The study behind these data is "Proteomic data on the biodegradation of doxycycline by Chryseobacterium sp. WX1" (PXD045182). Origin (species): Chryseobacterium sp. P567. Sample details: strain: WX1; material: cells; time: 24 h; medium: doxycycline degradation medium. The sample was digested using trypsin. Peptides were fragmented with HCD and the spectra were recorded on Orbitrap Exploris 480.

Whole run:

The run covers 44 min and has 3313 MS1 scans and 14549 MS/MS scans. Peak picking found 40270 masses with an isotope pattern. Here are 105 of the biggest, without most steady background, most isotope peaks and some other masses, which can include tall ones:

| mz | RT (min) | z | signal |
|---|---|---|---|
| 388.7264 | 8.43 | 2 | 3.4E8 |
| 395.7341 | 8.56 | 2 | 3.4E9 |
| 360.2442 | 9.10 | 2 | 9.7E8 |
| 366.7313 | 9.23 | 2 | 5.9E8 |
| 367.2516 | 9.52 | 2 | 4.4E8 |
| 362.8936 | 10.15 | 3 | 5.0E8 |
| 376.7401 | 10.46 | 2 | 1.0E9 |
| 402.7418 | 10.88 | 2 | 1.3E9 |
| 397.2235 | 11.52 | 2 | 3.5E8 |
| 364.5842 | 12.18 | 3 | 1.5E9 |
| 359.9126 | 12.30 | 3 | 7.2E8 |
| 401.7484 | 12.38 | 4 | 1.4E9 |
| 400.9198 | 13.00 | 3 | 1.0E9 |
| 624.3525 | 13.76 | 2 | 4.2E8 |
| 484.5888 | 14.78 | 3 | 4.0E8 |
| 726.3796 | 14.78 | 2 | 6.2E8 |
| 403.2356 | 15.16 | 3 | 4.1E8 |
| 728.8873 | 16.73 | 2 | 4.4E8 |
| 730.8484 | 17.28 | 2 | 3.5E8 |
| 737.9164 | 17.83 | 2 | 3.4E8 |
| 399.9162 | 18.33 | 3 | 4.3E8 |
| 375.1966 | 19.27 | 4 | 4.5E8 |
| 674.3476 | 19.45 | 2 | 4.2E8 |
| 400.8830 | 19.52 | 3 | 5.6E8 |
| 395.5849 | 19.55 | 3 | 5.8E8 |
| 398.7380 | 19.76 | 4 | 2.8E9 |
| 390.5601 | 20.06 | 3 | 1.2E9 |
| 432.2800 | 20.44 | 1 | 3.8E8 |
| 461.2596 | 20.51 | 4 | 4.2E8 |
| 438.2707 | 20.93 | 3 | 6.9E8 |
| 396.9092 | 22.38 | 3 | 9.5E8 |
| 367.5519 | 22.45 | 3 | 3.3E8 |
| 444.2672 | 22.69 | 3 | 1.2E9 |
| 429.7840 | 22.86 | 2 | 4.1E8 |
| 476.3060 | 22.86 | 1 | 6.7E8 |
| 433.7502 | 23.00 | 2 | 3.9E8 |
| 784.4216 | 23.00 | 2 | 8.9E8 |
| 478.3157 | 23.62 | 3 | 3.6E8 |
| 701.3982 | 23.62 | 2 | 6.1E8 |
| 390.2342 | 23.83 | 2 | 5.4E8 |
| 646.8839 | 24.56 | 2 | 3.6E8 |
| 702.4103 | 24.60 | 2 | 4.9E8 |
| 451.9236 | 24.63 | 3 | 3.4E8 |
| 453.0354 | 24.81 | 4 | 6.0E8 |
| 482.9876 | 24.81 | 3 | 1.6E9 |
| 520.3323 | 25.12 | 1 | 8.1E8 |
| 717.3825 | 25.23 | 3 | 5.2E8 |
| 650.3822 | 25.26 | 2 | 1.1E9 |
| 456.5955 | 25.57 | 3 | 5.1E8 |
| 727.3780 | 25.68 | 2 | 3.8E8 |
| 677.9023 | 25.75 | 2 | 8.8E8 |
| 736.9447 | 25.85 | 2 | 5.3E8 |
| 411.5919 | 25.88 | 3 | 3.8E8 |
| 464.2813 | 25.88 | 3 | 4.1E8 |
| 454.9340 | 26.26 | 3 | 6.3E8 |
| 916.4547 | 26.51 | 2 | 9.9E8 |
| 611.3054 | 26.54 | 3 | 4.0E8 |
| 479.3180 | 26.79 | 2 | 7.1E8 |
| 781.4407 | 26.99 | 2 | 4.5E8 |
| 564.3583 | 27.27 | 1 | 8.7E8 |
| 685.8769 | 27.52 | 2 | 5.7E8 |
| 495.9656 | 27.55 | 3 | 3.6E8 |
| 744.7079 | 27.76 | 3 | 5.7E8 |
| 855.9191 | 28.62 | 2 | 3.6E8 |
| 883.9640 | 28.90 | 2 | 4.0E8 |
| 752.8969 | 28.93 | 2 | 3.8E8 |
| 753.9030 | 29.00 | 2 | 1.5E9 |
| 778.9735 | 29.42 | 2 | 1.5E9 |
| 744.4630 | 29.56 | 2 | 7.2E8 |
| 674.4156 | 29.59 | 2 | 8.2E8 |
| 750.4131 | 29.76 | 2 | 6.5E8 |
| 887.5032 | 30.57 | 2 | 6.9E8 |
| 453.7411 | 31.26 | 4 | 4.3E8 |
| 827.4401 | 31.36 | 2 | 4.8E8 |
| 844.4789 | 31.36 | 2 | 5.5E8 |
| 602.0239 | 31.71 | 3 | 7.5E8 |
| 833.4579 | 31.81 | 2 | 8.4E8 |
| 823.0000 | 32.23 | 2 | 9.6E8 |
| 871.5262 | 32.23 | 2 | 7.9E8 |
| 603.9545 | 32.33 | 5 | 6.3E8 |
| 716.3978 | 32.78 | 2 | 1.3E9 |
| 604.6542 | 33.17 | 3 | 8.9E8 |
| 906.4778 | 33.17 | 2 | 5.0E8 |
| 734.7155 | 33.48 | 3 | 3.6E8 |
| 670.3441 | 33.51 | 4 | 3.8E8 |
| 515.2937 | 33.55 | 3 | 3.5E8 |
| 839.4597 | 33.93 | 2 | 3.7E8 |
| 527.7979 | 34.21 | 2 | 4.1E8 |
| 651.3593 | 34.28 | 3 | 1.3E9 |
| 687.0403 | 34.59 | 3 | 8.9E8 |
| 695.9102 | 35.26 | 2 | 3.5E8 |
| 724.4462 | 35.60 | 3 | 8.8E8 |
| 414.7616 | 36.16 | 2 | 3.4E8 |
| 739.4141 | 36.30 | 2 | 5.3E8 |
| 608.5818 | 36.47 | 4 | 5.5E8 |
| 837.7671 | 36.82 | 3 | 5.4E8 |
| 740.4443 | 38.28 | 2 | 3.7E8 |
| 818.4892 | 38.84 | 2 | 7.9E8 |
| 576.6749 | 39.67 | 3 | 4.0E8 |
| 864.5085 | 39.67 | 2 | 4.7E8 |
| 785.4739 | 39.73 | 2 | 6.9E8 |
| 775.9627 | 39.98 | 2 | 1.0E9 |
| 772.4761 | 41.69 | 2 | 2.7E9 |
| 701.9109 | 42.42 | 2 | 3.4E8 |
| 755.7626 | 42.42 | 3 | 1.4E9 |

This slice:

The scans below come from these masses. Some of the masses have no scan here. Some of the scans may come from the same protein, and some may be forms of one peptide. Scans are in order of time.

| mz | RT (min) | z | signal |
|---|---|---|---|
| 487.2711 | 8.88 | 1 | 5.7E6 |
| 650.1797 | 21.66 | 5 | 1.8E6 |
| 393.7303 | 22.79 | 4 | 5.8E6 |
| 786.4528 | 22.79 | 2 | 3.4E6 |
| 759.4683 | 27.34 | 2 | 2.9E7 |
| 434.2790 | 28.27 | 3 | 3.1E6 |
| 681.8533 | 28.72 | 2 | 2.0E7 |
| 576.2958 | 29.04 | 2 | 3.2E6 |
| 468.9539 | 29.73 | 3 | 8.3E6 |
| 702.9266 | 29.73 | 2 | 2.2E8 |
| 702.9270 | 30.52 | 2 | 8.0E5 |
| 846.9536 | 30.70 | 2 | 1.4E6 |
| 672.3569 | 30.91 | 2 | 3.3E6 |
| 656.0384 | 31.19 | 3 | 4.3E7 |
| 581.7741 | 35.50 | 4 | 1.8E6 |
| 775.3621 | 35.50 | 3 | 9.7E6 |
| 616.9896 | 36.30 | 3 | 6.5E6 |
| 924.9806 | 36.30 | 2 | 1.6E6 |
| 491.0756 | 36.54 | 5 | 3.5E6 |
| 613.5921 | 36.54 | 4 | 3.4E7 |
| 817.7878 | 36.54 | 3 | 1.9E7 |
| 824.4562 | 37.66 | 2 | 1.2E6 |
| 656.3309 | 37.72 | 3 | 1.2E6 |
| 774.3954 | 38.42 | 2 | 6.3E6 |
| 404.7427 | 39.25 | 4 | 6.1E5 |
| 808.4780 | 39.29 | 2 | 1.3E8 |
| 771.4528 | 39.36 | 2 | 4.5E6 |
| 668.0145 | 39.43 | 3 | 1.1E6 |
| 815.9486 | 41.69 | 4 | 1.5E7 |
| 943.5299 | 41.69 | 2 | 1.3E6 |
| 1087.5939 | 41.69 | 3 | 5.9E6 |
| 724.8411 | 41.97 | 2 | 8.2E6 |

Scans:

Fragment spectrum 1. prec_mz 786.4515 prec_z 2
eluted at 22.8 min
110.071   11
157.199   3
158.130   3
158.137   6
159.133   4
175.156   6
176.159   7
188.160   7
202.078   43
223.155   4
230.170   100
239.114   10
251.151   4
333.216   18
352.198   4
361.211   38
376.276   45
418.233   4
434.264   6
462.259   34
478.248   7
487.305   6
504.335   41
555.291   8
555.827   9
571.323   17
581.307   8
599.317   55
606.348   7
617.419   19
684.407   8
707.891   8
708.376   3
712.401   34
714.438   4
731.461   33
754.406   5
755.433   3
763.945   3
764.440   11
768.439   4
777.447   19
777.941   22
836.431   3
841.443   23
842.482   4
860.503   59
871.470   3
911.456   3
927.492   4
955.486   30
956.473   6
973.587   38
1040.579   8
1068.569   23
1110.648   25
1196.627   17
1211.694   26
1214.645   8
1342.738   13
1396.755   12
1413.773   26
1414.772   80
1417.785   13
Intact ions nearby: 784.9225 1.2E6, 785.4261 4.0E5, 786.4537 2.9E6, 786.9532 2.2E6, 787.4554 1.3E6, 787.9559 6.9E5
Annotated peaks:
y1: 376.276
y2: 504.335
y3: 617.419
y4: 731.461
y5: 860.503
y6: 973.587
y7: 1110.648
y7++: 555.827
y8: 1211.694
y8++: 606.348
b1: 361.211
b2: 462.259
b3: 599.317
b4: 712.401
b5: 841.443
b6: 955.486
b6++: 478.248
b7: 1068.569
b8: 1196.627
y4-NH3: 714.438
b3-H2O: 581.307
a1: 333.216
a2: 434.264
a3: 571.323
a4: 684.407
a6: 927.492
a7: 1040.579
p-H2O++: 777.447
p-NH3++: 777.941
HI-CO internal: 223.155
TH internal: 239.114
HI internal: 251.151
THI internal: 352.198
imm. H: 110.071
tag ion: 230.170
Top hit: (+229.16)-MTHIENIQK(+229.16) (99%)
Source protein: DUF4241 domain-containing protein (EU348_05215, A0A411DJS7, Chryseobacterium indologenes)

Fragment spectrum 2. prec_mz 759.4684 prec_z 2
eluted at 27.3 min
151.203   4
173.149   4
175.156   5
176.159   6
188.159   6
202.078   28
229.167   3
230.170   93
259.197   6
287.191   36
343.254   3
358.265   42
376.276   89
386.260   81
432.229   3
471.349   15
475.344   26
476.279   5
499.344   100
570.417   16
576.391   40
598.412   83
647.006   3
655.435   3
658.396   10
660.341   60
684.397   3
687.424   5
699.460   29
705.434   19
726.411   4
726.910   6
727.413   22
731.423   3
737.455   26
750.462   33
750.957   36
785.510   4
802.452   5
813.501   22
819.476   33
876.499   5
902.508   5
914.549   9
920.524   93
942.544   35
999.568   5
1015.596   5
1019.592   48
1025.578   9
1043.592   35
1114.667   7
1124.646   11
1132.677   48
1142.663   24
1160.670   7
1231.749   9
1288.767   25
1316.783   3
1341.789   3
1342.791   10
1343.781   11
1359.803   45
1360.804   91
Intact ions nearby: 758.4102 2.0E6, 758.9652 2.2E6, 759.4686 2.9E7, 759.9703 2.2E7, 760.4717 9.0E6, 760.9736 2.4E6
Annotated peaks:
y1: 376.276
y2: 475.344
y3: 576.391
y4: 705.434
y5: 819.476
y6: 920.524
y7: 1019.592
y8: 1132.677
y9: 1231.749
b1: 287.191
b2: 386.260
b3: 499.344
b4: 598.412
b5: 699.460
b6: 813.501
b7: 942.544
b8: 1043.592
b9: 1142.663
y4-H2O: 687.424
y5-NH3: 802.452
y6-H2O: 902.508
y8-H2O: 1114.667
b8-H2O: 1025.578
b9-H2O: 1124.646
a1: 259.197
a2: 358.265
a3: 471.349
a4: 570.417
a6: 785.510
a7: 914.549
a8: 1015.596
p-H2O++: 750.462
p-NH3++: 750.957
tag ion: 230.170
Top hit: (+229.16)-GVLVTNETVK(+229.16) (99%)
Source protein: ATP-dependent Clp protease ATP-binding subunit (EU348_11715, A0A411DN71, Chryseobacterium indologenes)

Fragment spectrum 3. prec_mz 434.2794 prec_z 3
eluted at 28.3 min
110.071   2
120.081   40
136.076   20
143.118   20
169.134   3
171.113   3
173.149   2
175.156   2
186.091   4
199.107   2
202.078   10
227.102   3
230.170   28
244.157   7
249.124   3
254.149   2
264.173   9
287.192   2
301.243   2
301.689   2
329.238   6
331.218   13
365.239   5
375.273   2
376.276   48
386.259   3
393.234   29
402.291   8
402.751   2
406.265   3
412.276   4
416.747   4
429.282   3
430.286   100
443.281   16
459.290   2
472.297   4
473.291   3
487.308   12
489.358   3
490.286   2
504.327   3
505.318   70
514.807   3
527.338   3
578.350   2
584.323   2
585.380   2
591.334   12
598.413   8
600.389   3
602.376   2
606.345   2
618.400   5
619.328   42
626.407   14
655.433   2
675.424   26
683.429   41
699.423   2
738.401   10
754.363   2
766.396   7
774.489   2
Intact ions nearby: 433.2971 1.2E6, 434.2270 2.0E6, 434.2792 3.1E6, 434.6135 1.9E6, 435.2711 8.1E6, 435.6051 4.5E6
Annotated peaks:
y1: 376.276
y2: 505.318
y3: 618.400
y4: 675.424
y5: 774.489
b1: 331.218
b2: 430.286
b3: 527.338
b4: 626.407
b5: 683.429
y2-H2O: 487.308
y2-H2O++: 244.157
y3-H2O: 600.389
b2-H2O: 412.276
a2: 402.291
a4: 598.413
a5: 655.433
GI-CO internal: 143.118
GI internal: 171.113
PVG internal: 254.149
tag ion: 230.170
Top hit: (+229.16)-TVPVGIEK(+229.16) (98%)
Source protein: Protein glutaminase domain-containing protein (EU348_08955, A0A411DLS3, Chryseobacterium indologenes)

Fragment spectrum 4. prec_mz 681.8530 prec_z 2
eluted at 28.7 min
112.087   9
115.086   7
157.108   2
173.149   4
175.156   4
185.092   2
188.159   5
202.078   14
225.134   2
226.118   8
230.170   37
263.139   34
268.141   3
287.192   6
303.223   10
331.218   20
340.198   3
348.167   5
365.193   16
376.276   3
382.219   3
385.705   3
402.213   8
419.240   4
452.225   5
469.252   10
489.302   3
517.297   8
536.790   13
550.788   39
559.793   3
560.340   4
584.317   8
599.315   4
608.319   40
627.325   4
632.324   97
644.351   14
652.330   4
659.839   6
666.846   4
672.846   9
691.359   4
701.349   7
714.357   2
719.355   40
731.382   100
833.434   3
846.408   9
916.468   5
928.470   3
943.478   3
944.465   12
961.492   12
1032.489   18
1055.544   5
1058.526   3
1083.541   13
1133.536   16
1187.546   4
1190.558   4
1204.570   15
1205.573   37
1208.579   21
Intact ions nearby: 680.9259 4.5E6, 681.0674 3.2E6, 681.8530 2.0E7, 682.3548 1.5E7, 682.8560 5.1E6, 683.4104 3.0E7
Annotated peaks:
y2: 263.139
y3: 419.240
y5: 644.351
y6: 731.382
y7: 846.408
y8: 1032.489
b1: 331.218
b2: 517.297
b3: 632.324
b4: 719.355
b6: 944.465
b7++: 550.788
b8++: 599.315
y3-NH3: 402.213
y5-NH3: 627.325
y6-NH3: 714.357
b4-H2O: 701.349
b7-NH3: 1083.541
a1: 303.223
a2: 489.302
a4: 691.359
a6: 916.468
p-H2O++: 672.846
SP internal: 185.092
PQ internal: 226.118
PQR internal: 382.219
SPQR internal: 469.252
imm. R-NH3: 112.087
tag ion: 230.170
Top hit: (+229.16)-TWDSPQRPF (99%)
Source protein: S9 family peptidase (EU348_10170, A0A411DME2, Chryseobacterium indologenes)

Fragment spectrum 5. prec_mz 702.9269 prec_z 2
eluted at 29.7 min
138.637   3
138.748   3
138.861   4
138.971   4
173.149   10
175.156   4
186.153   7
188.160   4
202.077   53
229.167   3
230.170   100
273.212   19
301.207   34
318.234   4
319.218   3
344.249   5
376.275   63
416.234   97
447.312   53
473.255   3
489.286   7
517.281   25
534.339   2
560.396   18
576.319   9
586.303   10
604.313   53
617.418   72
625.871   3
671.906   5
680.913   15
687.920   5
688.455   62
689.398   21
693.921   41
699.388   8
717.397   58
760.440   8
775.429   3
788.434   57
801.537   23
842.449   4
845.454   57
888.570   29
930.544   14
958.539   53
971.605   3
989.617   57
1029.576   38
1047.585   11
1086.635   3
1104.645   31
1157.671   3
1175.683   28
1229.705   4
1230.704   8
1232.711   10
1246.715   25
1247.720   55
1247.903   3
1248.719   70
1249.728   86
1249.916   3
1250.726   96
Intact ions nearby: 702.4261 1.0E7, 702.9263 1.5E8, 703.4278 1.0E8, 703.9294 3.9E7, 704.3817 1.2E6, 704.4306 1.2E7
Annotated peaks:
y1: 376.275
y2: 447.312
y3: 560.396
y4: 617.418
y5: 688.455
y6: 801.537
y7: 888.570
y8: 989.617
y9: 1104.645
b1: 301.207
b2: 416.234
b3: 517.281
b4: 604.313
b5: 717.397
b6: 788.434
b7: 845.454
b8: 958.539
b9: 1029.576
y8-H2O: 971.605
y9-H2O: 1086.635
b4-H2O: 586.303
b5-H2O: 699.388
a1: 273.212
a3: 489.286
a4: 576.319
a5: 689.398
a6: 760.440
a8: 930.544
p-H2O++: 693.921
tag ion: 230.170
Top hit: (+229.16)-ADTSLAGLAK(+229.16) (99%)
Source protein: acetyl-CoA C-acyltransferase (AOB46_11045, A0A0N0ZWS6, Chryseobacterium indologenes)

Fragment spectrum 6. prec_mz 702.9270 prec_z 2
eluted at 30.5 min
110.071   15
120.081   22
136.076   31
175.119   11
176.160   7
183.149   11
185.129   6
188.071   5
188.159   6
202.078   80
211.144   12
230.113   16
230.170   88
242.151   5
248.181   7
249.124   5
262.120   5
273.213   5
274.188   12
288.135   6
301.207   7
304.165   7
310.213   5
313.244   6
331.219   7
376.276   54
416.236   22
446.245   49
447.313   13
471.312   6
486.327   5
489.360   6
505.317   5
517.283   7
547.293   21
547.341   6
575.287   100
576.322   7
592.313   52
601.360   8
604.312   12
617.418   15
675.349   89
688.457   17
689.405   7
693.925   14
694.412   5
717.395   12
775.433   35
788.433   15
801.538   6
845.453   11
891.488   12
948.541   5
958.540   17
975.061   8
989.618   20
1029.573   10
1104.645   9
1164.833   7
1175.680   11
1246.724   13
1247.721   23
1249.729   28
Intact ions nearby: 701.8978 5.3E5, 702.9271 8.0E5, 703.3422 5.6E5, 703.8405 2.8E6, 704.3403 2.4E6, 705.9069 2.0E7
Same precursor as scan 5. Shared peaks include that scan's b9, y1, y2, y4, y5, y6, y8 and y9.
Annotated peaks:
y1: 376.276
y2: 447.313
y4: 617.418
y5: 688.457
y6: 801.538
y8: 989.618
y9: 1104.645
b1: 301.207
b2: 416.236
b3: 517.283
b4: 604.312
b5: 717.395
b6: 788.433
b7: 845.453
b8: 958.540
b9: 1029.573
a1: 273.213
a4: 576.322
a5: 689.405
p-H2O++: 693.925
p-NH3++: 694.412
LAG internal: 242.151
tag ion: 230.170
Top hit: (+229.16)-ADTSLAGLAK(+229.16) (99%)
Source protein: acetyl-CoA C-acyltransferase (AOB46_11045, A0A0N0ZWS6, Chryseobacterium indologenes)

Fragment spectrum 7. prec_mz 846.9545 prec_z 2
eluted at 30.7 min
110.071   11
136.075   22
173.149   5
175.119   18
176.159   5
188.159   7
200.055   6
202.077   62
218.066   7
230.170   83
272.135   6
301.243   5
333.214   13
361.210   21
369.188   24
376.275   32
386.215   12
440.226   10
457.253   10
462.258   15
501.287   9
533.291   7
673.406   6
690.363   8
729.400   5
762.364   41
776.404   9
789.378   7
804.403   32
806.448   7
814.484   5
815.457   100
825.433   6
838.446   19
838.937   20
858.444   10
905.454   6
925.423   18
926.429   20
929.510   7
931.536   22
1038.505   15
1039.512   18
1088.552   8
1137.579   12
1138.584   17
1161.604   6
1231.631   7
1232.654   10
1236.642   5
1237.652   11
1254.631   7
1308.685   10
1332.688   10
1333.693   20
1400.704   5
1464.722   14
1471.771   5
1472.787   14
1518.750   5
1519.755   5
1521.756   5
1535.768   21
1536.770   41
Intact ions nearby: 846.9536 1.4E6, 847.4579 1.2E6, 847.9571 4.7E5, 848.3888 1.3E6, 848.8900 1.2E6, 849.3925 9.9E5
Annotated peaks:
y1: 175.119
y3: 386.215
y4: 457.253
y8: 931.536
y11: 1231.631
y12: 1332.688
b1: 361.210
b2: 462.258
b3: 533.291
b5: 762.364
b6: 925.423
b7: 1038.505
b8: 1137.579
b9: 1236.642
y2-NH3: 272.135
y3-NH3: 369.188
y4-NH3: 440.226
a1: 333.214
p-NH3++: 838.446
imm. Y: 136.075
tag ion: 230.170
b6 iso1: 926.429
b7 iso1: 1039.512
b8 iso1: 1138.584
Top hit: (+229.16)-MTANDYIVVAPNR (99%)
Source protein: S9 family peptidase (EU348_10170, A0A411DME2, Chryseobacterium indologenes)

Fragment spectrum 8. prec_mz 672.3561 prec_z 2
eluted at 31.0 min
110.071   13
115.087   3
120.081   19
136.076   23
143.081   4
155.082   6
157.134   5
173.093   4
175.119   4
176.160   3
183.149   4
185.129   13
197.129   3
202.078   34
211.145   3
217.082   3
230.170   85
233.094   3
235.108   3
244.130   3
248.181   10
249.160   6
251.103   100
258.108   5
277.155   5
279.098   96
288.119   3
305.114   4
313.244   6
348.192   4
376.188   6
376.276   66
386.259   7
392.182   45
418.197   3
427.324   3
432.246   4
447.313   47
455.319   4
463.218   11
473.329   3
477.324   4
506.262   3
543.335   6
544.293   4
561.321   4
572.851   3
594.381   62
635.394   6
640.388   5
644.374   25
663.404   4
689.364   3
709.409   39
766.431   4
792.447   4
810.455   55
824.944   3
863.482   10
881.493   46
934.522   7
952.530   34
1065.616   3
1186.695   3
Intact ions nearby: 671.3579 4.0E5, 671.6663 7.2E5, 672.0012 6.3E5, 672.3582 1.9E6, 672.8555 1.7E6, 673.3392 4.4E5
Annotated peaks:
y1: 376.276
y2: 447.313
y3: 594.381
y4: 709.409
y5: 810.455
y6: 881.493
y7: 952.530
y8: 1065.616
b2: 279.098
b3: 392.182
b4: 463.218
y5-H2O: 792.447
y6-H2O: 863.482
y6-H2O++: 432.246
y7-H2O: 934.522
a2: 251.103
AA-CO internal: 115.087
AA internal: 143.081
AT-H2O internal: 155.082
LA-CO internal: 157.134
AT internal: 173.093
LA internal: 185.129
TD internal: 217.082
AAT internal: 244.130
YL-CO internal: 249.160
YL internal: 277.155
ATD internal: 288.119
YLA internal: 348.192
imm. F: 120.081
imm. Y: 136.076
tag ion: 230.170
Top hit: DYLAATDFAK(+229.16) (99%)
Source protein: S9 family peptidase (EU348_10170, A0A411DME2, Chryseobacterium indologenes)

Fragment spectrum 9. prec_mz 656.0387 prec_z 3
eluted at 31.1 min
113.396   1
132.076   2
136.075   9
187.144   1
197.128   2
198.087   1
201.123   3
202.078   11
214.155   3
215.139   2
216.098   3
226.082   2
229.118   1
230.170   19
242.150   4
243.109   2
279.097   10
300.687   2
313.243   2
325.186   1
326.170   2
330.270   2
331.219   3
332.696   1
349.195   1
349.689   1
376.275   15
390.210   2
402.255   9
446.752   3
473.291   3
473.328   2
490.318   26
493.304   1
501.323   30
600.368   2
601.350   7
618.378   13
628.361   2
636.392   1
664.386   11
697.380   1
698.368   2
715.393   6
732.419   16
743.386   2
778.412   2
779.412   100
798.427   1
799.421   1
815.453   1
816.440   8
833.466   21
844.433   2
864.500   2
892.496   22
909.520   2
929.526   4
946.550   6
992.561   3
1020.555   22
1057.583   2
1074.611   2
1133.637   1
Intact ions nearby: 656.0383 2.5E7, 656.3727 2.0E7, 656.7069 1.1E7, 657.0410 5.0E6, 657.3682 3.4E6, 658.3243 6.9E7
Annotated peaks:
y1: 376.275
y2: 490.318
y3: 618.378
y4: 732.419
y5: 833.466
y6: 946.550
y7: 1074.611
b1: 331.219
b2: 402.255
b3: 501.323
b4: 664.386
b5: 779.412
b6: 892.496
b7: 1020.555
b8: 1133.637
y2-NH3: 473.291
y3-H2O: 600.368
y3-NH3: 601.350
y4-NH3: 715.393
y5-H2O: 815.453
y5-NH3: 816.440
y6-NH3: 929.526
y7-NH3: 1057.583
a3: 473.328
a4: 636.392
a6: 864.500
a7: 992.561
IT-CO internal: 187.144
IT-H2O internal: 197.128
TN-H2O internal: 198.087
DI-CO internal: 201.123
IQ-CO internal: 214.155
IT internal: 215.139
TN internal: 216.098
DI internal: 229.118
IQ internal: 242.150
NQ internal: 243.109
YD internal: 279.097
imm. Y: 136.075
tag ion: 230.170
Top hit: (+229.16)-TAVYDIQITNQNK(+229.16) (99%)
Source protein: Hotdog fold thioesterase (EU348_20065, A0A411DSL5, Chryseobacterium indologenes)

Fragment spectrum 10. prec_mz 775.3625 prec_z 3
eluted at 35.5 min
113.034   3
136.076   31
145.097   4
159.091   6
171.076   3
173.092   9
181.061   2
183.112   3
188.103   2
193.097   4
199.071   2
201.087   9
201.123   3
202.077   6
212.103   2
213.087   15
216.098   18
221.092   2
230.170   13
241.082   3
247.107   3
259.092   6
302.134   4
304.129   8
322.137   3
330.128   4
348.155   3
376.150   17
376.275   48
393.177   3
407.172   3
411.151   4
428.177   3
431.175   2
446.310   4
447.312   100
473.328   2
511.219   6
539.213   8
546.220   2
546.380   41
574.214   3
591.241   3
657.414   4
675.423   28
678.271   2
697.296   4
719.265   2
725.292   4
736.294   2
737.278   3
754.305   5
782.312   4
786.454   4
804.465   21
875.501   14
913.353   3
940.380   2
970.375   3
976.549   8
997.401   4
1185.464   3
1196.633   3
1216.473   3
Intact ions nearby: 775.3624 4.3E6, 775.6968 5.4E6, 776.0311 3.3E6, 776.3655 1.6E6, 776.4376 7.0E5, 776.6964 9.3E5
Annotated peaks:
y1: 376.275
y2: 447.312
y3: 546.380
y4: 675.423
y5: 804.465
y6: 875.501
y7: 976.549
y9: 1196.633
b2: 216.098
b4: 428.177
b5: 591.241
b6: 754.305
b7: 940.380
b8: 997.401
b10: 1185.464
y4-H2O: 657.414
y5-H2O: 786.454
b2-NH3: 199.071
b4-NH3: 411.151
b5-NH3: 574.214
b6-H2O: 736.294
b6-NH3: 737.278
a2: 188.103
TA-CO internal: 145.097
TA internal: 173.092
GY-CO internal: 193.097
AE internal: 201.087
NP internal: 212.103
PD internal: 213.087
GY internal: 221.092
EE-H2O internal: 241.082
EE internal: 259.092
TAE internal: 302.134
GYT-H2O internal: 304.129
GYT internal: 322.137
AEE internal: 330.128
PDY internal: 376.150
GYTA internal: 393.177
YWG internal: 407.172
TAEE internal: 431.175
PDYY internal: 539.213
PDYYW internal: 725.292
PDYYWG internal: 782.312
imm. Y: 136.076
imm. W: 159.091
tag ion: 230.170
Top hit: TNPDYYWGMGYTAEEVAK(+229.16) (99%)
Source protein: acetyl-CoA C-acyltransferase (AOB46_11045, A0A0N0ZWS6, Chryseobacterium indologenes)

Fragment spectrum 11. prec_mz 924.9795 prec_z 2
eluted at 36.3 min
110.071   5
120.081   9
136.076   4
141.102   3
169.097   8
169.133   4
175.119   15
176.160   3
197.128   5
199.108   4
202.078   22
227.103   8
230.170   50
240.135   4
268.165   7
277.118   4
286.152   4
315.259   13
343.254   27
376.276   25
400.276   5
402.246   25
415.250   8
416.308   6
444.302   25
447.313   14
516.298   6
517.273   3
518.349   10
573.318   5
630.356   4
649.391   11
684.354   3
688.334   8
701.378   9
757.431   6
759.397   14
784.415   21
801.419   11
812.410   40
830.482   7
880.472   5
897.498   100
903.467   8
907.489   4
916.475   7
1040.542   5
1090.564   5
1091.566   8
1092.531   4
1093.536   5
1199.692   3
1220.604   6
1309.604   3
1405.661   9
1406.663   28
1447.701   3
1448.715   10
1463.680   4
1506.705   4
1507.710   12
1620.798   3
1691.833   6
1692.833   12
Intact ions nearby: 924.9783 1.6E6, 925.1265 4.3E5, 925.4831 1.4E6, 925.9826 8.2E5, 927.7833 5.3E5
Annotated peaks:
y1: 175.119
y3: 402.246
y4: 517.273
y5: 630.356
y6: 759.397
y9: 1092.531
y12: 1405.661
y13: 1506.705
b1: 343.254
b2: 444.302
b5: 757.431
b8: 1090.564
y2-NH3: 286.152
a1: 315.259
a2: 416.308
p-NH3++: 916.475
imm. F: 120.081
tag ion: 230.170
y9 iso1: 1093.536
Top hit: (+229.16)-LTPSEFADEIDVQR (99%)
Source protein: XRE family transcriptional regulator (EU348_02665, A0A411DIE1, Chryseobacterium indologenes)

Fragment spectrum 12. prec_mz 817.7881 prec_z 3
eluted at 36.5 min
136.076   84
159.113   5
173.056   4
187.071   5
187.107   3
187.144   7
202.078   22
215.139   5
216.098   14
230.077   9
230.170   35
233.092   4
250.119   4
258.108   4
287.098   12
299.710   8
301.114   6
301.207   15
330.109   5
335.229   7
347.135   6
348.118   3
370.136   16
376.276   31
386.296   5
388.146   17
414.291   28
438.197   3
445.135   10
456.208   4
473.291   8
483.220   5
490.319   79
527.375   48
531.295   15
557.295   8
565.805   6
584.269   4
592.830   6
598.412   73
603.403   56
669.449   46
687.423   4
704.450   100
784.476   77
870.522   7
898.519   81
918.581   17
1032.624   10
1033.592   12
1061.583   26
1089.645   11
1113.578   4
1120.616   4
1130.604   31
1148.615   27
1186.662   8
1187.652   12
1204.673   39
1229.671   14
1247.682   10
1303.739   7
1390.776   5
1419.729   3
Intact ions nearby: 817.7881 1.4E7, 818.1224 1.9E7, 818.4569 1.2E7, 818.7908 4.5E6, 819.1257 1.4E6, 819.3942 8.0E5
Annotated peaks:
y1: 376.276
y2: 490.319
y3: 603.403
y4: 704.450
y6: 918.581
y7: 1032.624
y8: 1089.645
y9: 1204.673
y10: 1303.739
y11: 1390.776
b1: 301.207
b2: 414.291
b3: 527.375
b4: 598.412
b5: 669.449
b6: 784.476
b7: 898.519
b8: 1061.583
b9: 1148.615
b10: 1247.682
b12: 1419.729
y2-NH3: 473.291
y4-NH3: 687.423
y9-H2O: 1186.662
y9-NH3: 1187.652
b9-H2O: 1130.604
b10-H2O: 1229.671
a2: 386.296
a7: 870.522
a8: 1033.592
a9: 1120.616
SV-CO internal: 159.113
N(+0.98)G internal: 173.056
AD internal: 187.071
SV internal: 187.107
TL-CO internal: 187.144
TL internal: 215.139
NT internal: 216.098
DN internal: 230.077
AAD internal: 258.108
N(+0.98)GN internal: 287.098
ADN internal: 301.114
N(+0.98)GNT internal: 388.146
imm. Y: 136.076
tag ion: 230.170
Top hit: (+229.16)-AILAADNYSVN(+0.98)GNTLTLNK(+229.16) (90%) or (+229.16)-ALLAADNYSVN(+0.98)GNTLTLNK(+229.16) (10%)
Mass alone cannot separate the I and L versions.
Source protein: META domain-containing protein (EU348_15030, A0A411DPZ2, Chryseobacterium indologenes)

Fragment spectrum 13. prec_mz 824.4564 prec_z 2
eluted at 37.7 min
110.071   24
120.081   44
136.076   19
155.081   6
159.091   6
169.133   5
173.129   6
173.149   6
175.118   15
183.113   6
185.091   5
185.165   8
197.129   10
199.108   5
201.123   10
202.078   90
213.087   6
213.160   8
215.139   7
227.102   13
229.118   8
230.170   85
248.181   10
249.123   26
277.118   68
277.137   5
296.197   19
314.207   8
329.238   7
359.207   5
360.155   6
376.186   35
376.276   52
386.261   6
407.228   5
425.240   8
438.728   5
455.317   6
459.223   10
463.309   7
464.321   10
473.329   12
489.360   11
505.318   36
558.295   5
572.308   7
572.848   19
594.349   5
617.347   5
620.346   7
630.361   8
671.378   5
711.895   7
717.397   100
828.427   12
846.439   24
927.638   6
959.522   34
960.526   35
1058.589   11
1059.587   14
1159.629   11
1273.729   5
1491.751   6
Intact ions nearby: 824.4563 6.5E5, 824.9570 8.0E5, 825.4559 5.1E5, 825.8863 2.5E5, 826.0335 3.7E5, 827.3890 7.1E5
Annotated peaks:
y1: 376.276
y2: 505.318
y3: 620.346
y4: 717.397
y5: 846.439
y6: 959.522
y7: 1058.589
y8: 1159.629
b2: 277.118
b3: 376.186
y5-H2O: 828.427
b5-H2O: 572.308
b6-H2O: 671.378
a2: 249.123
TV-CO internal: 173.129
TV-H2O internal: 183.113
PD-CO internal: 185.091
VL-CO internal: 185.165
LT-H2O internal: 197.129
EP-CO internal: 199.108
TV internal: 201.123
PD internal: 213.087
VL internal: 213.160
LT internal: 215.139
EP internal: 227.102
EV internal: 229.118
VLT-H2O internal: 296.197
VLT internal: 314.207
imm. F: 120.081
tag ion: 230.170
y6 iso1: 960.526
y7 iso1: 1059.587
Top hit: FEVLTVLEPDEK(+229.16) (99%)
Source protein: ATP-dependent Clp protease ATP-binding subunit (EU348_11715, A0A411DN71, Chryseobacterium indologenes)

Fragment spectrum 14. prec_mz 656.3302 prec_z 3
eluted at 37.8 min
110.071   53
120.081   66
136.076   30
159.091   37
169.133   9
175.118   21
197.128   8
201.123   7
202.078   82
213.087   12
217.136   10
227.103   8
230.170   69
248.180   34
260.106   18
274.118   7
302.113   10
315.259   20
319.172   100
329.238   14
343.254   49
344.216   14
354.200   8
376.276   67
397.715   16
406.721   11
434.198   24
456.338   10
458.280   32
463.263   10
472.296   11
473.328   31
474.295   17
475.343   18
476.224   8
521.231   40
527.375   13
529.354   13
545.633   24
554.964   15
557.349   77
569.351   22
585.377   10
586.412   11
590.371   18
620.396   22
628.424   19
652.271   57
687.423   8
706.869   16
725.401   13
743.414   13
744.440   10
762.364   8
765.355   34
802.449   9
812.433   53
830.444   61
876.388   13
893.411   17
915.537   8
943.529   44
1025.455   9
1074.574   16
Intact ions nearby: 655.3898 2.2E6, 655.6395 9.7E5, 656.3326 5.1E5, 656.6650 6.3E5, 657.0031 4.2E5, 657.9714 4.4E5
Annotated peaks:
y1: 175.118
y3: 319.172
y4: 434.198
y5: 521.231
y6: 652.271
y7: 765.355
y8: 893.411
b1: 343.254
b3: 569.351
b5: 743.414
b6: 830.444
b7: 943.529
b8: 1074.574
y8-NH3: 876.388
b5-H2O: 725.401
b6-H2O: 812.433
a1: 315.259
a6: 802.449
a7: 915.537
tag ion: 230.170
Top hit: (+229.16)-IPESSSLMQIMSN(+0.98)SGR (99%)
Source protein: ATP-dependent Clp protease ATP-binding subunit (EU348_11715, A0A411DN71, Chryseobacterium indologenes)

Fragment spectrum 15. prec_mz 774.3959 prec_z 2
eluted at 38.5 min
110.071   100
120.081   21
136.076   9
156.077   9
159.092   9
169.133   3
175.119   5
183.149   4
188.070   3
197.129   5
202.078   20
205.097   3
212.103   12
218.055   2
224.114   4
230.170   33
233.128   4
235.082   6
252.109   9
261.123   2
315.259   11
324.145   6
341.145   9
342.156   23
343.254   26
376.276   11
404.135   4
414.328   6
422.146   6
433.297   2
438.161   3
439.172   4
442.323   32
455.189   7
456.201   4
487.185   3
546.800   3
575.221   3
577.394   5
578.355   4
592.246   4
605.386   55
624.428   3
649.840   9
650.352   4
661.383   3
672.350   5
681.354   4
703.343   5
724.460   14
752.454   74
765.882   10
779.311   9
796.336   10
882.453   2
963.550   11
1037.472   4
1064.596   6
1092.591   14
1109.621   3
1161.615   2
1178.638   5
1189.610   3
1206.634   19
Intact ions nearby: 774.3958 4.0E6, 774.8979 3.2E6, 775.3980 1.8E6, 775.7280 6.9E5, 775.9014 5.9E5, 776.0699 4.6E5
Annotated peaks:
y1: 205.097
y2: 342.156
y3: 456.201
y6: 796.336
b1: 343.254
b2: 442.323
b3: 605.386
b4: 752.454
b6: 963.550
b7: 1092.591
b8: 1206.634
b9++: 672.350
y2-H2O: 324.145
y3-NH3: 439.172
y6-NH3: 779.311
b8-NH3: 1189.610
a1: 315.259
a2: 414.328
a3: 577.394
a4: 724.460
a7: 1064.596
a8: 1178.638
p-NH3++: 765.882
PN internal: 212.103
NH-CO internal: 224.114
NH internal: 252.109
PNE internal: 341.145
PNEN internal: 455.189
PNENH internal: 592.246
imm. H: 110.071
imm. F: 120.081
imm. Y: 136.076
imm. W: 159.092
tag ion: 230.170
Top hit: (+229.16)-LVYFPNENHW (99%)
Source protein: S9 family peptidase (EU348_10170, A0A411DME2, Chryseobacterium indologenes)

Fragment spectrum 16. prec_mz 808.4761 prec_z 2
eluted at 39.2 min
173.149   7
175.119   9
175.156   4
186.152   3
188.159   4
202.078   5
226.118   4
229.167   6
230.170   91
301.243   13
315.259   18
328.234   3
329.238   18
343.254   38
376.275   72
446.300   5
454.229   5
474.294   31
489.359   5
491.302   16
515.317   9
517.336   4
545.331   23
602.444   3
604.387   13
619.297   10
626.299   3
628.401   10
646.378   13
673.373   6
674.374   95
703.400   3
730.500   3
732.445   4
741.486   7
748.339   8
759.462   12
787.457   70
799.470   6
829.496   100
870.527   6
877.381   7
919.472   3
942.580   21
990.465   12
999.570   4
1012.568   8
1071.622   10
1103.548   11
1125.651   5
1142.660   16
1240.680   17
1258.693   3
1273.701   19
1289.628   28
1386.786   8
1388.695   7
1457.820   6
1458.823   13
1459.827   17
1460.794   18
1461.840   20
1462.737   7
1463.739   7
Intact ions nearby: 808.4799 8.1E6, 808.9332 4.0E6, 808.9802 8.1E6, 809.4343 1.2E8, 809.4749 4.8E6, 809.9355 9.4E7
Annotated peaks:
y1: 376.275
y2: 491.302
y3: 604.387
y4: 732.445
y5: 829.496
y6: 942.580
y7: 1071.622
y8: 1142.660
y9: 1273.701
b1: 343.254
b2: 474.294
b3: 545.331
b4: 674.374
b5: 787.457
b7: 1012.568
b8: 1125.651
b9: 1240.680
a1: 315.259
a2: 446.300
a3: 517.336
a4: 646.378
a5: 759.462
p-H2O++: 799.470
PQ internal: 226.118
PQLD internal: 454.229
tag ion: 230.170
Top hit: (+229.16)-LMAELPQLDK(+229.16) (99%)
Source protein: acetyl-CoA C-acyltransferase (AOB46_11045, A0A0N0ZWS6, Chryseobacterium indologenes)

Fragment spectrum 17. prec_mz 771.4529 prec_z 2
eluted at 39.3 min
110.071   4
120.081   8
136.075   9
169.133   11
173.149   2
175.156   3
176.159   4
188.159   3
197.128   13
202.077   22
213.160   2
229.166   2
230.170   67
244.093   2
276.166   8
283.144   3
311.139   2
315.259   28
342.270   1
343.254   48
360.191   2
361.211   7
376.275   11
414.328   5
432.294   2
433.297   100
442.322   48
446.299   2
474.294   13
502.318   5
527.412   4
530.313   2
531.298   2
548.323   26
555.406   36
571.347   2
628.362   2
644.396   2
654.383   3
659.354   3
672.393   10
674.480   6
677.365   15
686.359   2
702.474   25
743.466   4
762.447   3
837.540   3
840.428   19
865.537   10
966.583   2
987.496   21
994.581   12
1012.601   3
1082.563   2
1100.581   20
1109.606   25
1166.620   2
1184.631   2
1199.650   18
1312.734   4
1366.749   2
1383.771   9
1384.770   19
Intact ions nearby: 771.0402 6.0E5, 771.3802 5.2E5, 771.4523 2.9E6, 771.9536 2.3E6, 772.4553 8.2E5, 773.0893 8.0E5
Annotated peaks:
y1: 376.275
y2: 433.297
y3: 548.323
y4: 677.365
y5: 840.428
y6: 987.496
y7: 1100.581
y8: 1199.650
b1: 343.254
b2: 442.322
b3: 555.406
b4: 702.474
b5: 865.537
b6: 994.581
b7: 1109.606
b8: 1166.620
y3-H2O: 530.313
y3-NH3: 531.298
y4-H2O: 659.354
y7-H2O: 1082.563
a1: 315.259
a2: 414.328
a3: 527.412
a4: 674.480
a5: 837.540
a6: 966.583
p-H2O++: 762.447
VL internal: 213.160
FY-CO internal: 283.144
FY internal: 311.139
imm. F: 120.081
imm. Y: 136.075
tag ion: 230.170
Top hit: (+229.16)-IVLFYEN(+0.98)GK(+229.16) (50%) or (+229.16)-IVIFYEN(+0.98)GK(+229.16) (50%)
Mass alone cannot separate the I and L versions.
Source protein: XRE family transcriptional regulator (EU348_02665, A0A411DIE1, Chryseobacterium indologenes)

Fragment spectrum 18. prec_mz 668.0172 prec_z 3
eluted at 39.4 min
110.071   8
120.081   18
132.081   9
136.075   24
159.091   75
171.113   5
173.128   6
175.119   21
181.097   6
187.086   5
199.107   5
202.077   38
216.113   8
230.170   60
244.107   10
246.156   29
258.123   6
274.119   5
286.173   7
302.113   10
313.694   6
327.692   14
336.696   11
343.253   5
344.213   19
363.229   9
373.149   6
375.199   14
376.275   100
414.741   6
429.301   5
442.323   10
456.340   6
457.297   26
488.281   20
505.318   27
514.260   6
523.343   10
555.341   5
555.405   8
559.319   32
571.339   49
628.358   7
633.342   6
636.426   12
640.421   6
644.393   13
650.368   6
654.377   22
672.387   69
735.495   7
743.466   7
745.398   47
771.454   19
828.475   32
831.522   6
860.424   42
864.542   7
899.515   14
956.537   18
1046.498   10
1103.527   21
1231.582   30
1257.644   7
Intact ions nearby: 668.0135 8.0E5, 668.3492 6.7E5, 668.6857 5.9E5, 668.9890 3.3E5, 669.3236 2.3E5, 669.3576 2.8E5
Annotated peaks:
y1: 175.119
y2: 246.156
y3: 375.199
y4: 488.281
y5: 559.319
y6: 745.398
y7: 860.424
y8: 1046.498
y9: 1103.527
y11: 1231.582
b1: 344.213
b2: 457.297
b3: 571.339
b4: 672.387
b5: 771.454
b6: 828.475
b7: 899.515
b8: 956.537
b10: 1257.644
b4-H2O: 654.377
a2: 429.301
a4: 644.393
GW-CO internal: 216.113
GW internal: 244.107
WA internal: 258.123
WD-CO internal: 274.119
WD internal: 302.113
DWA internal: 373.149
imm. W: 159.091
tag ion: 230.170
Top hit: (+229.16)-NINTVGAGWDWAIEAR (99%)
Source protein: 4,5-DOPA dioxygenase extradiol (EG352_18725, A0AAD0Z2B2, Chryseobacterium indologenes)

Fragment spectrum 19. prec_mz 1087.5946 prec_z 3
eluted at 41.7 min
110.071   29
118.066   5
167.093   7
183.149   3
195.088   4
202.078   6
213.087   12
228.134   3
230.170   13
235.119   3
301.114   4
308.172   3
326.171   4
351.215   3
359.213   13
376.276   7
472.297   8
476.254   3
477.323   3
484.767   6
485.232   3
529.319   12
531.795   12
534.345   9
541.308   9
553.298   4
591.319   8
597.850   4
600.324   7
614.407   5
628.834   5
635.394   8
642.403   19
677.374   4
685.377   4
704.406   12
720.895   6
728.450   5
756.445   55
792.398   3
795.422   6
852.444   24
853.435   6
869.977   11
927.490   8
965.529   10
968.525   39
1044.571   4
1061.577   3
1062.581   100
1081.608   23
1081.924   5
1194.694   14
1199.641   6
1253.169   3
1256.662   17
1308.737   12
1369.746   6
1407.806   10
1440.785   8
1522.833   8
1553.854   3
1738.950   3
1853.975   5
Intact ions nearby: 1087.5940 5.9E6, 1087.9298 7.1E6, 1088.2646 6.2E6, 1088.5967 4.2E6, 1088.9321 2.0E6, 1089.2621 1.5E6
Annotated peaks:
y1: 376.276
y2: 477.323
y3: 534.345
y4: 635.394
y5: 795.422
y6: 852.444
y7: 965.529
y8: 1062.581
y8++: 531.795
y9: 1199.641
y9++: 600.324
y10: 1256.662
y10++: 628.834
y11: 1369.746
y11++: 685.377
y12: 1440.785
y12++: 720.895
y13: 1553.854
y16: 1738.950
y16++: 869.977
y17: 1853.975
y17++: 927.490
y23++: 1253.169
b1: 359.213
b2: 472.297
b3: 529.319
b4: 642.403
b5: 756.445
b7: 968.525
b8: 1081.608
b9: 1194.694
b10: 1308.737
b11: 1407.806
b12: 1522.833
y8-H2O: 1044.571
y9-H2O++: 591.319
a4: 614.407
a5: 728.450
p-NH3+++: 1081.924
GH-CO internal: 167.093
GH internal: 195.088
PD internal: 213.087
LN internal: 228.134
HP internal: 235.119
N(+0.98)GGA internal: 301.114
LGH internal: 308.172
PDI internal: 326.171
PDILN internal: 553.298
imm. H: 110.071
tag ion: 230.170
Top hit: (+229.16)-ELGLNPDILNVN(+0.98)GGAIALGHPLGC(+57.02)TGTK(+229.16) (99%)
Source protein: acetyl-CoA C-acyltransferase (AOB46_11045, A0A0N0ZWS6, Chryseobacterium indologenes)

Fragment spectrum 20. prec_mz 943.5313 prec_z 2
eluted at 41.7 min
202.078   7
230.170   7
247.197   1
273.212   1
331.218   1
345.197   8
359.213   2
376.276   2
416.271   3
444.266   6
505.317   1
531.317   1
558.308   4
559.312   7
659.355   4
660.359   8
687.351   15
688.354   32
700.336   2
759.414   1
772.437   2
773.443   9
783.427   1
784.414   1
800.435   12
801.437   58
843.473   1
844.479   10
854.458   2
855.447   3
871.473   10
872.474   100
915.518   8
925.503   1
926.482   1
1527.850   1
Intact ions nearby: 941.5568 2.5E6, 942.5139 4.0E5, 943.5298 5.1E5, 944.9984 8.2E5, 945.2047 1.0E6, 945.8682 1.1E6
Annotated peaks:
y1: 376.276
y2: 505.317
y11: 1527.850
b1: 359.213
b4: 700.336
a1: 331.218
tag ion: 230.170
Top hit: (+229.16)-EPEDIVNEIIEK(+229.16) (50%)

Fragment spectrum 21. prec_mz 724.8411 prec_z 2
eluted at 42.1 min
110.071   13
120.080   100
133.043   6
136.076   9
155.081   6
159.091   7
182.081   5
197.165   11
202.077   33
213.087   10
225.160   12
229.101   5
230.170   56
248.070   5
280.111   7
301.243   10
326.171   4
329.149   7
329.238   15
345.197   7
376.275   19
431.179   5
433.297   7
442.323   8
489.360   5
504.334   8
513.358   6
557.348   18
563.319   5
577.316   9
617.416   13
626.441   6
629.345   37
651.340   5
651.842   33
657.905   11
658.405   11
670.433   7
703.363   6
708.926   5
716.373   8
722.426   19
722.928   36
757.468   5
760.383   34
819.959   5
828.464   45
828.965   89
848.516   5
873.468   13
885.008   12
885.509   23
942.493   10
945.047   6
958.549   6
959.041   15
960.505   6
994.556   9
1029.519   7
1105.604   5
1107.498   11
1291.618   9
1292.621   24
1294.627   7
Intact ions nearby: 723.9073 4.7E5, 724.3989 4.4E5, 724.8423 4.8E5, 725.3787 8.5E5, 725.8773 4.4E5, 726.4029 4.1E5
Annotated peaks:
y1: 182.081
y2: 329.149
b4: 629.345
b5: 760.383
b6: 873.468
b7: 960.505
b7-H2O: 942.493
imm. F: 120.080
imm. C(cam): 133.043
imm. Y: 136.076
tag ion: 230.170
Top hit: (+229.16)-GVQDMLSC(+57.02)FY (85%)
Source protein: DUF3108 domain-containing protein (EG352_20100, A0AAD0YYI6, Chryseobacterium indologenes)

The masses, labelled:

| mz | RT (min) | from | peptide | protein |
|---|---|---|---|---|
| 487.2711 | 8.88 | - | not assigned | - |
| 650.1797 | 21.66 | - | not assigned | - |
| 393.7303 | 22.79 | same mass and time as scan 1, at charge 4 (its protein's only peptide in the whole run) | (+229.16)-MTHIENIQK(+229.16) | DUF4241 domain-containing protein (A0A411DJS7) (rests on one peptide) |
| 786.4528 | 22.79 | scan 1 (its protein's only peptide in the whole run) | (+229.16)-MTHIENIQK(+229.16) | DUF4241 domain-containing protein (A0A411DJS7) (rests on one peptide) |
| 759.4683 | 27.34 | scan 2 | (+229.16)-GVLVTNETVK(+229.16) | ATP-dependent Clp protease ATP-binding subunit (A0A411DN71) |
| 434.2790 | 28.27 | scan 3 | (+229.16)-TVPVGIEK(+229.16) | Protein glutaminase domain-containing protein (A0A411DLS3) |
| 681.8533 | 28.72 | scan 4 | (+229.16)-TWDSPQRPF | S9 family peptidase (A0A411DME2) |
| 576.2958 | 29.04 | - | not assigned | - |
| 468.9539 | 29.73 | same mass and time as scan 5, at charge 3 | (+229.16)-ADTSLAGLAK(+229.16) | acetyl-CoA C-acyltransferase (A0A0N0ZWS6) |
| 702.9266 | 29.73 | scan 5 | (+229.16)-ADTSLAGLAK(+229.16) | acetyl-CoA C-acyltransferase (A0A0N0ZWS6) |
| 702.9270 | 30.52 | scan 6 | (+229.16)-ADTSLAGLAK(+229.16) | acetyl-CoA C-acyltransferase (A0A0N0ZWS6) |
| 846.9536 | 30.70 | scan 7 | (+229.16)-MTANDYIVVAPNR | S9 family peptidase (A0A411DME2) |
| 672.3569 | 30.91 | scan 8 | DYLAATDFAK(+229.16) | S9 family peptidase (A0A411DME2) |
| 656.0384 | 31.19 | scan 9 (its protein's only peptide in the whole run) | (+229.16)-TAVYDIQITNQNK(+229.16) | Hotdog fold thioesterase (A0A411DSL5) (rests on one peptide) |
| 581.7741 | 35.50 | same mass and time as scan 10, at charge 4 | TNPDYYWGMGYTAEEVAK(+229.16) | acetyl-CoA C-acyltransferase (A0A0N0ZWS6) |
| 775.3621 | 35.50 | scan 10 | TNPDYYWGMGYTAEEVAK(+229.16) | acetyl-CoA C-acyltransferase (A0A0N0ZWS6) |
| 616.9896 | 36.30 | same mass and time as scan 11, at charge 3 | (+229.16)-LTPSEFADEIDVQR | XRE family transcriptional regulator (A0A411DIE1) |
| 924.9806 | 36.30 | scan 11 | (+229.16)-LTPSEFADEIDVQR | XRE family transcriptional regulator (A0A411DIE1) |
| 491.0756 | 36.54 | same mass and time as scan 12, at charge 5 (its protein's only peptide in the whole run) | (+229.16)-AILAADNYSVN(+0.98)GNTLTLNK(+229.16) | META domain-containing protein (A0A411DPZ2) (rests on one peptide) |
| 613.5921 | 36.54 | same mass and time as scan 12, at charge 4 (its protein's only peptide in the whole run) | (+229.16)-AILAADNYSVN(+0.98)GNTLTLNK(+229.16) | META domain-containing protein (A0A411DPZ2) (rests on one peptide) |
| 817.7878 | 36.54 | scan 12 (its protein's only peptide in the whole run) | (+229.16)-AILAADNYSVN(+0.98)GNTLTLNK(+229.16) | META domain-containing protein (A0A411DPZ2) (rests on one peptide) |
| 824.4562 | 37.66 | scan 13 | FEVLTVLEPDEK(+229.16) | ATP-dependent Clp protease ATP-binding subunit (A0A411DN71) |
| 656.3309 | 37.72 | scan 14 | (+229.16)-IPESSSLMQIMSN(+0.98)SGR | ATP-dependent Clp protease ATP-binding subunit (A0A411DN71) |
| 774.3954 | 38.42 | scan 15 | (+229.16)-LVYFPNENHW | S9 family peptidase (A0A411DME2) |
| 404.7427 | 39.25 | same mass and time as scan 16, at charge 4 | (+229.16)-LMAELPQLDK(+229.16) | acetyl-CoA C-acyltransferase (A0A0N0ZWS6) |
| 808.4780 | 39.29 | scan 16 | (+229.16)-LMAELPQLDK(+229.16) | acetyl-CoA C-acyltransferase (A0A0N0ZWS6) |
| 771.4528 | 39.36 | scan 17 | (+229.16)-IVLFYEN(+0.98)GK(+229.16) (I or L uncertain) | XRE family transcriptional regulator (A0A411DIE1) |
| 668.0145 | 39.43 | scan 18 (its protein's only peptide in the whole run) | (+229.16)-NINTVGAGWDWAIEAR | 4,5-DOPA dioxygenase extradiol (A0AAD0Z2B2) (rests on one peptide) |
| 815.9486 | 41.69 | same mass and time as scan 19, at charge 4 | (+229.16)-ELGLNPDILNVN(+0.98)GGAIALGHPLGC(+57.02)TGTK(+229.16) | acetyl-CoA C-acyltransferase (A0A0N0ZWS6) |
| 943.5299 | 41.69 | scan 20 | (+229.16)-EPEDIVNEIIEK(+229.16) (uncertain) | - |
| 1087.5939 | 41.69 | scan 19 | (+229.16)-ELGLNPDILNVN(+0.98)GGAIALGHPLGC(+57.02)TGTK(+229.16) | acetyl-CoA C-acyltransferase (A0A0N0ZWS6) |
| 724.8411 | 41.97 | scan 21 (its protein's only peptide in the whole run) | (+229.16)-GVQDMLSC(+57.02)FY | DUF3108 domain-containing protein (A0AAD0YYI6) (rests on one peptide) |

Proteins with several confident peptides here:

- Scans 2, 13 and 14: 3 peptides of ATP-dependent Clp protease ATP-binding subunit (EU348_11715, A0A411DN71, Chryseobacterium indologenes). These scans cover residues 2-11, 342-353 and 705-720 of its 832 residues.
- Scans 4, 7, 8 and 15: 4 peptides of S9 family peptidase (EU348_10170, A0A411DME2, Chryseobacterium indologenes). These scans cover residues 197-205, 465-477, 502-511 and 633-642 of its 664 residues.
- Scans 5, 6, 10, 16 and 19: 4 peptides of acetyl-CoA C-acyltransferase (AOB46_11045, A0A0N0ZWS6, Chryseobacterium indologenes). These scans cover residues 38-47, 140-157, 221-230 and 329-356 of its 392 residues.
- Scans 11 and 17: 2 peptides of XRE family transcriptional regulator (EU348_02665, A0A411DIE1, Chryseobacterium indologenes). These scans cover residues 16-29 and 164-172 of its 178 residues.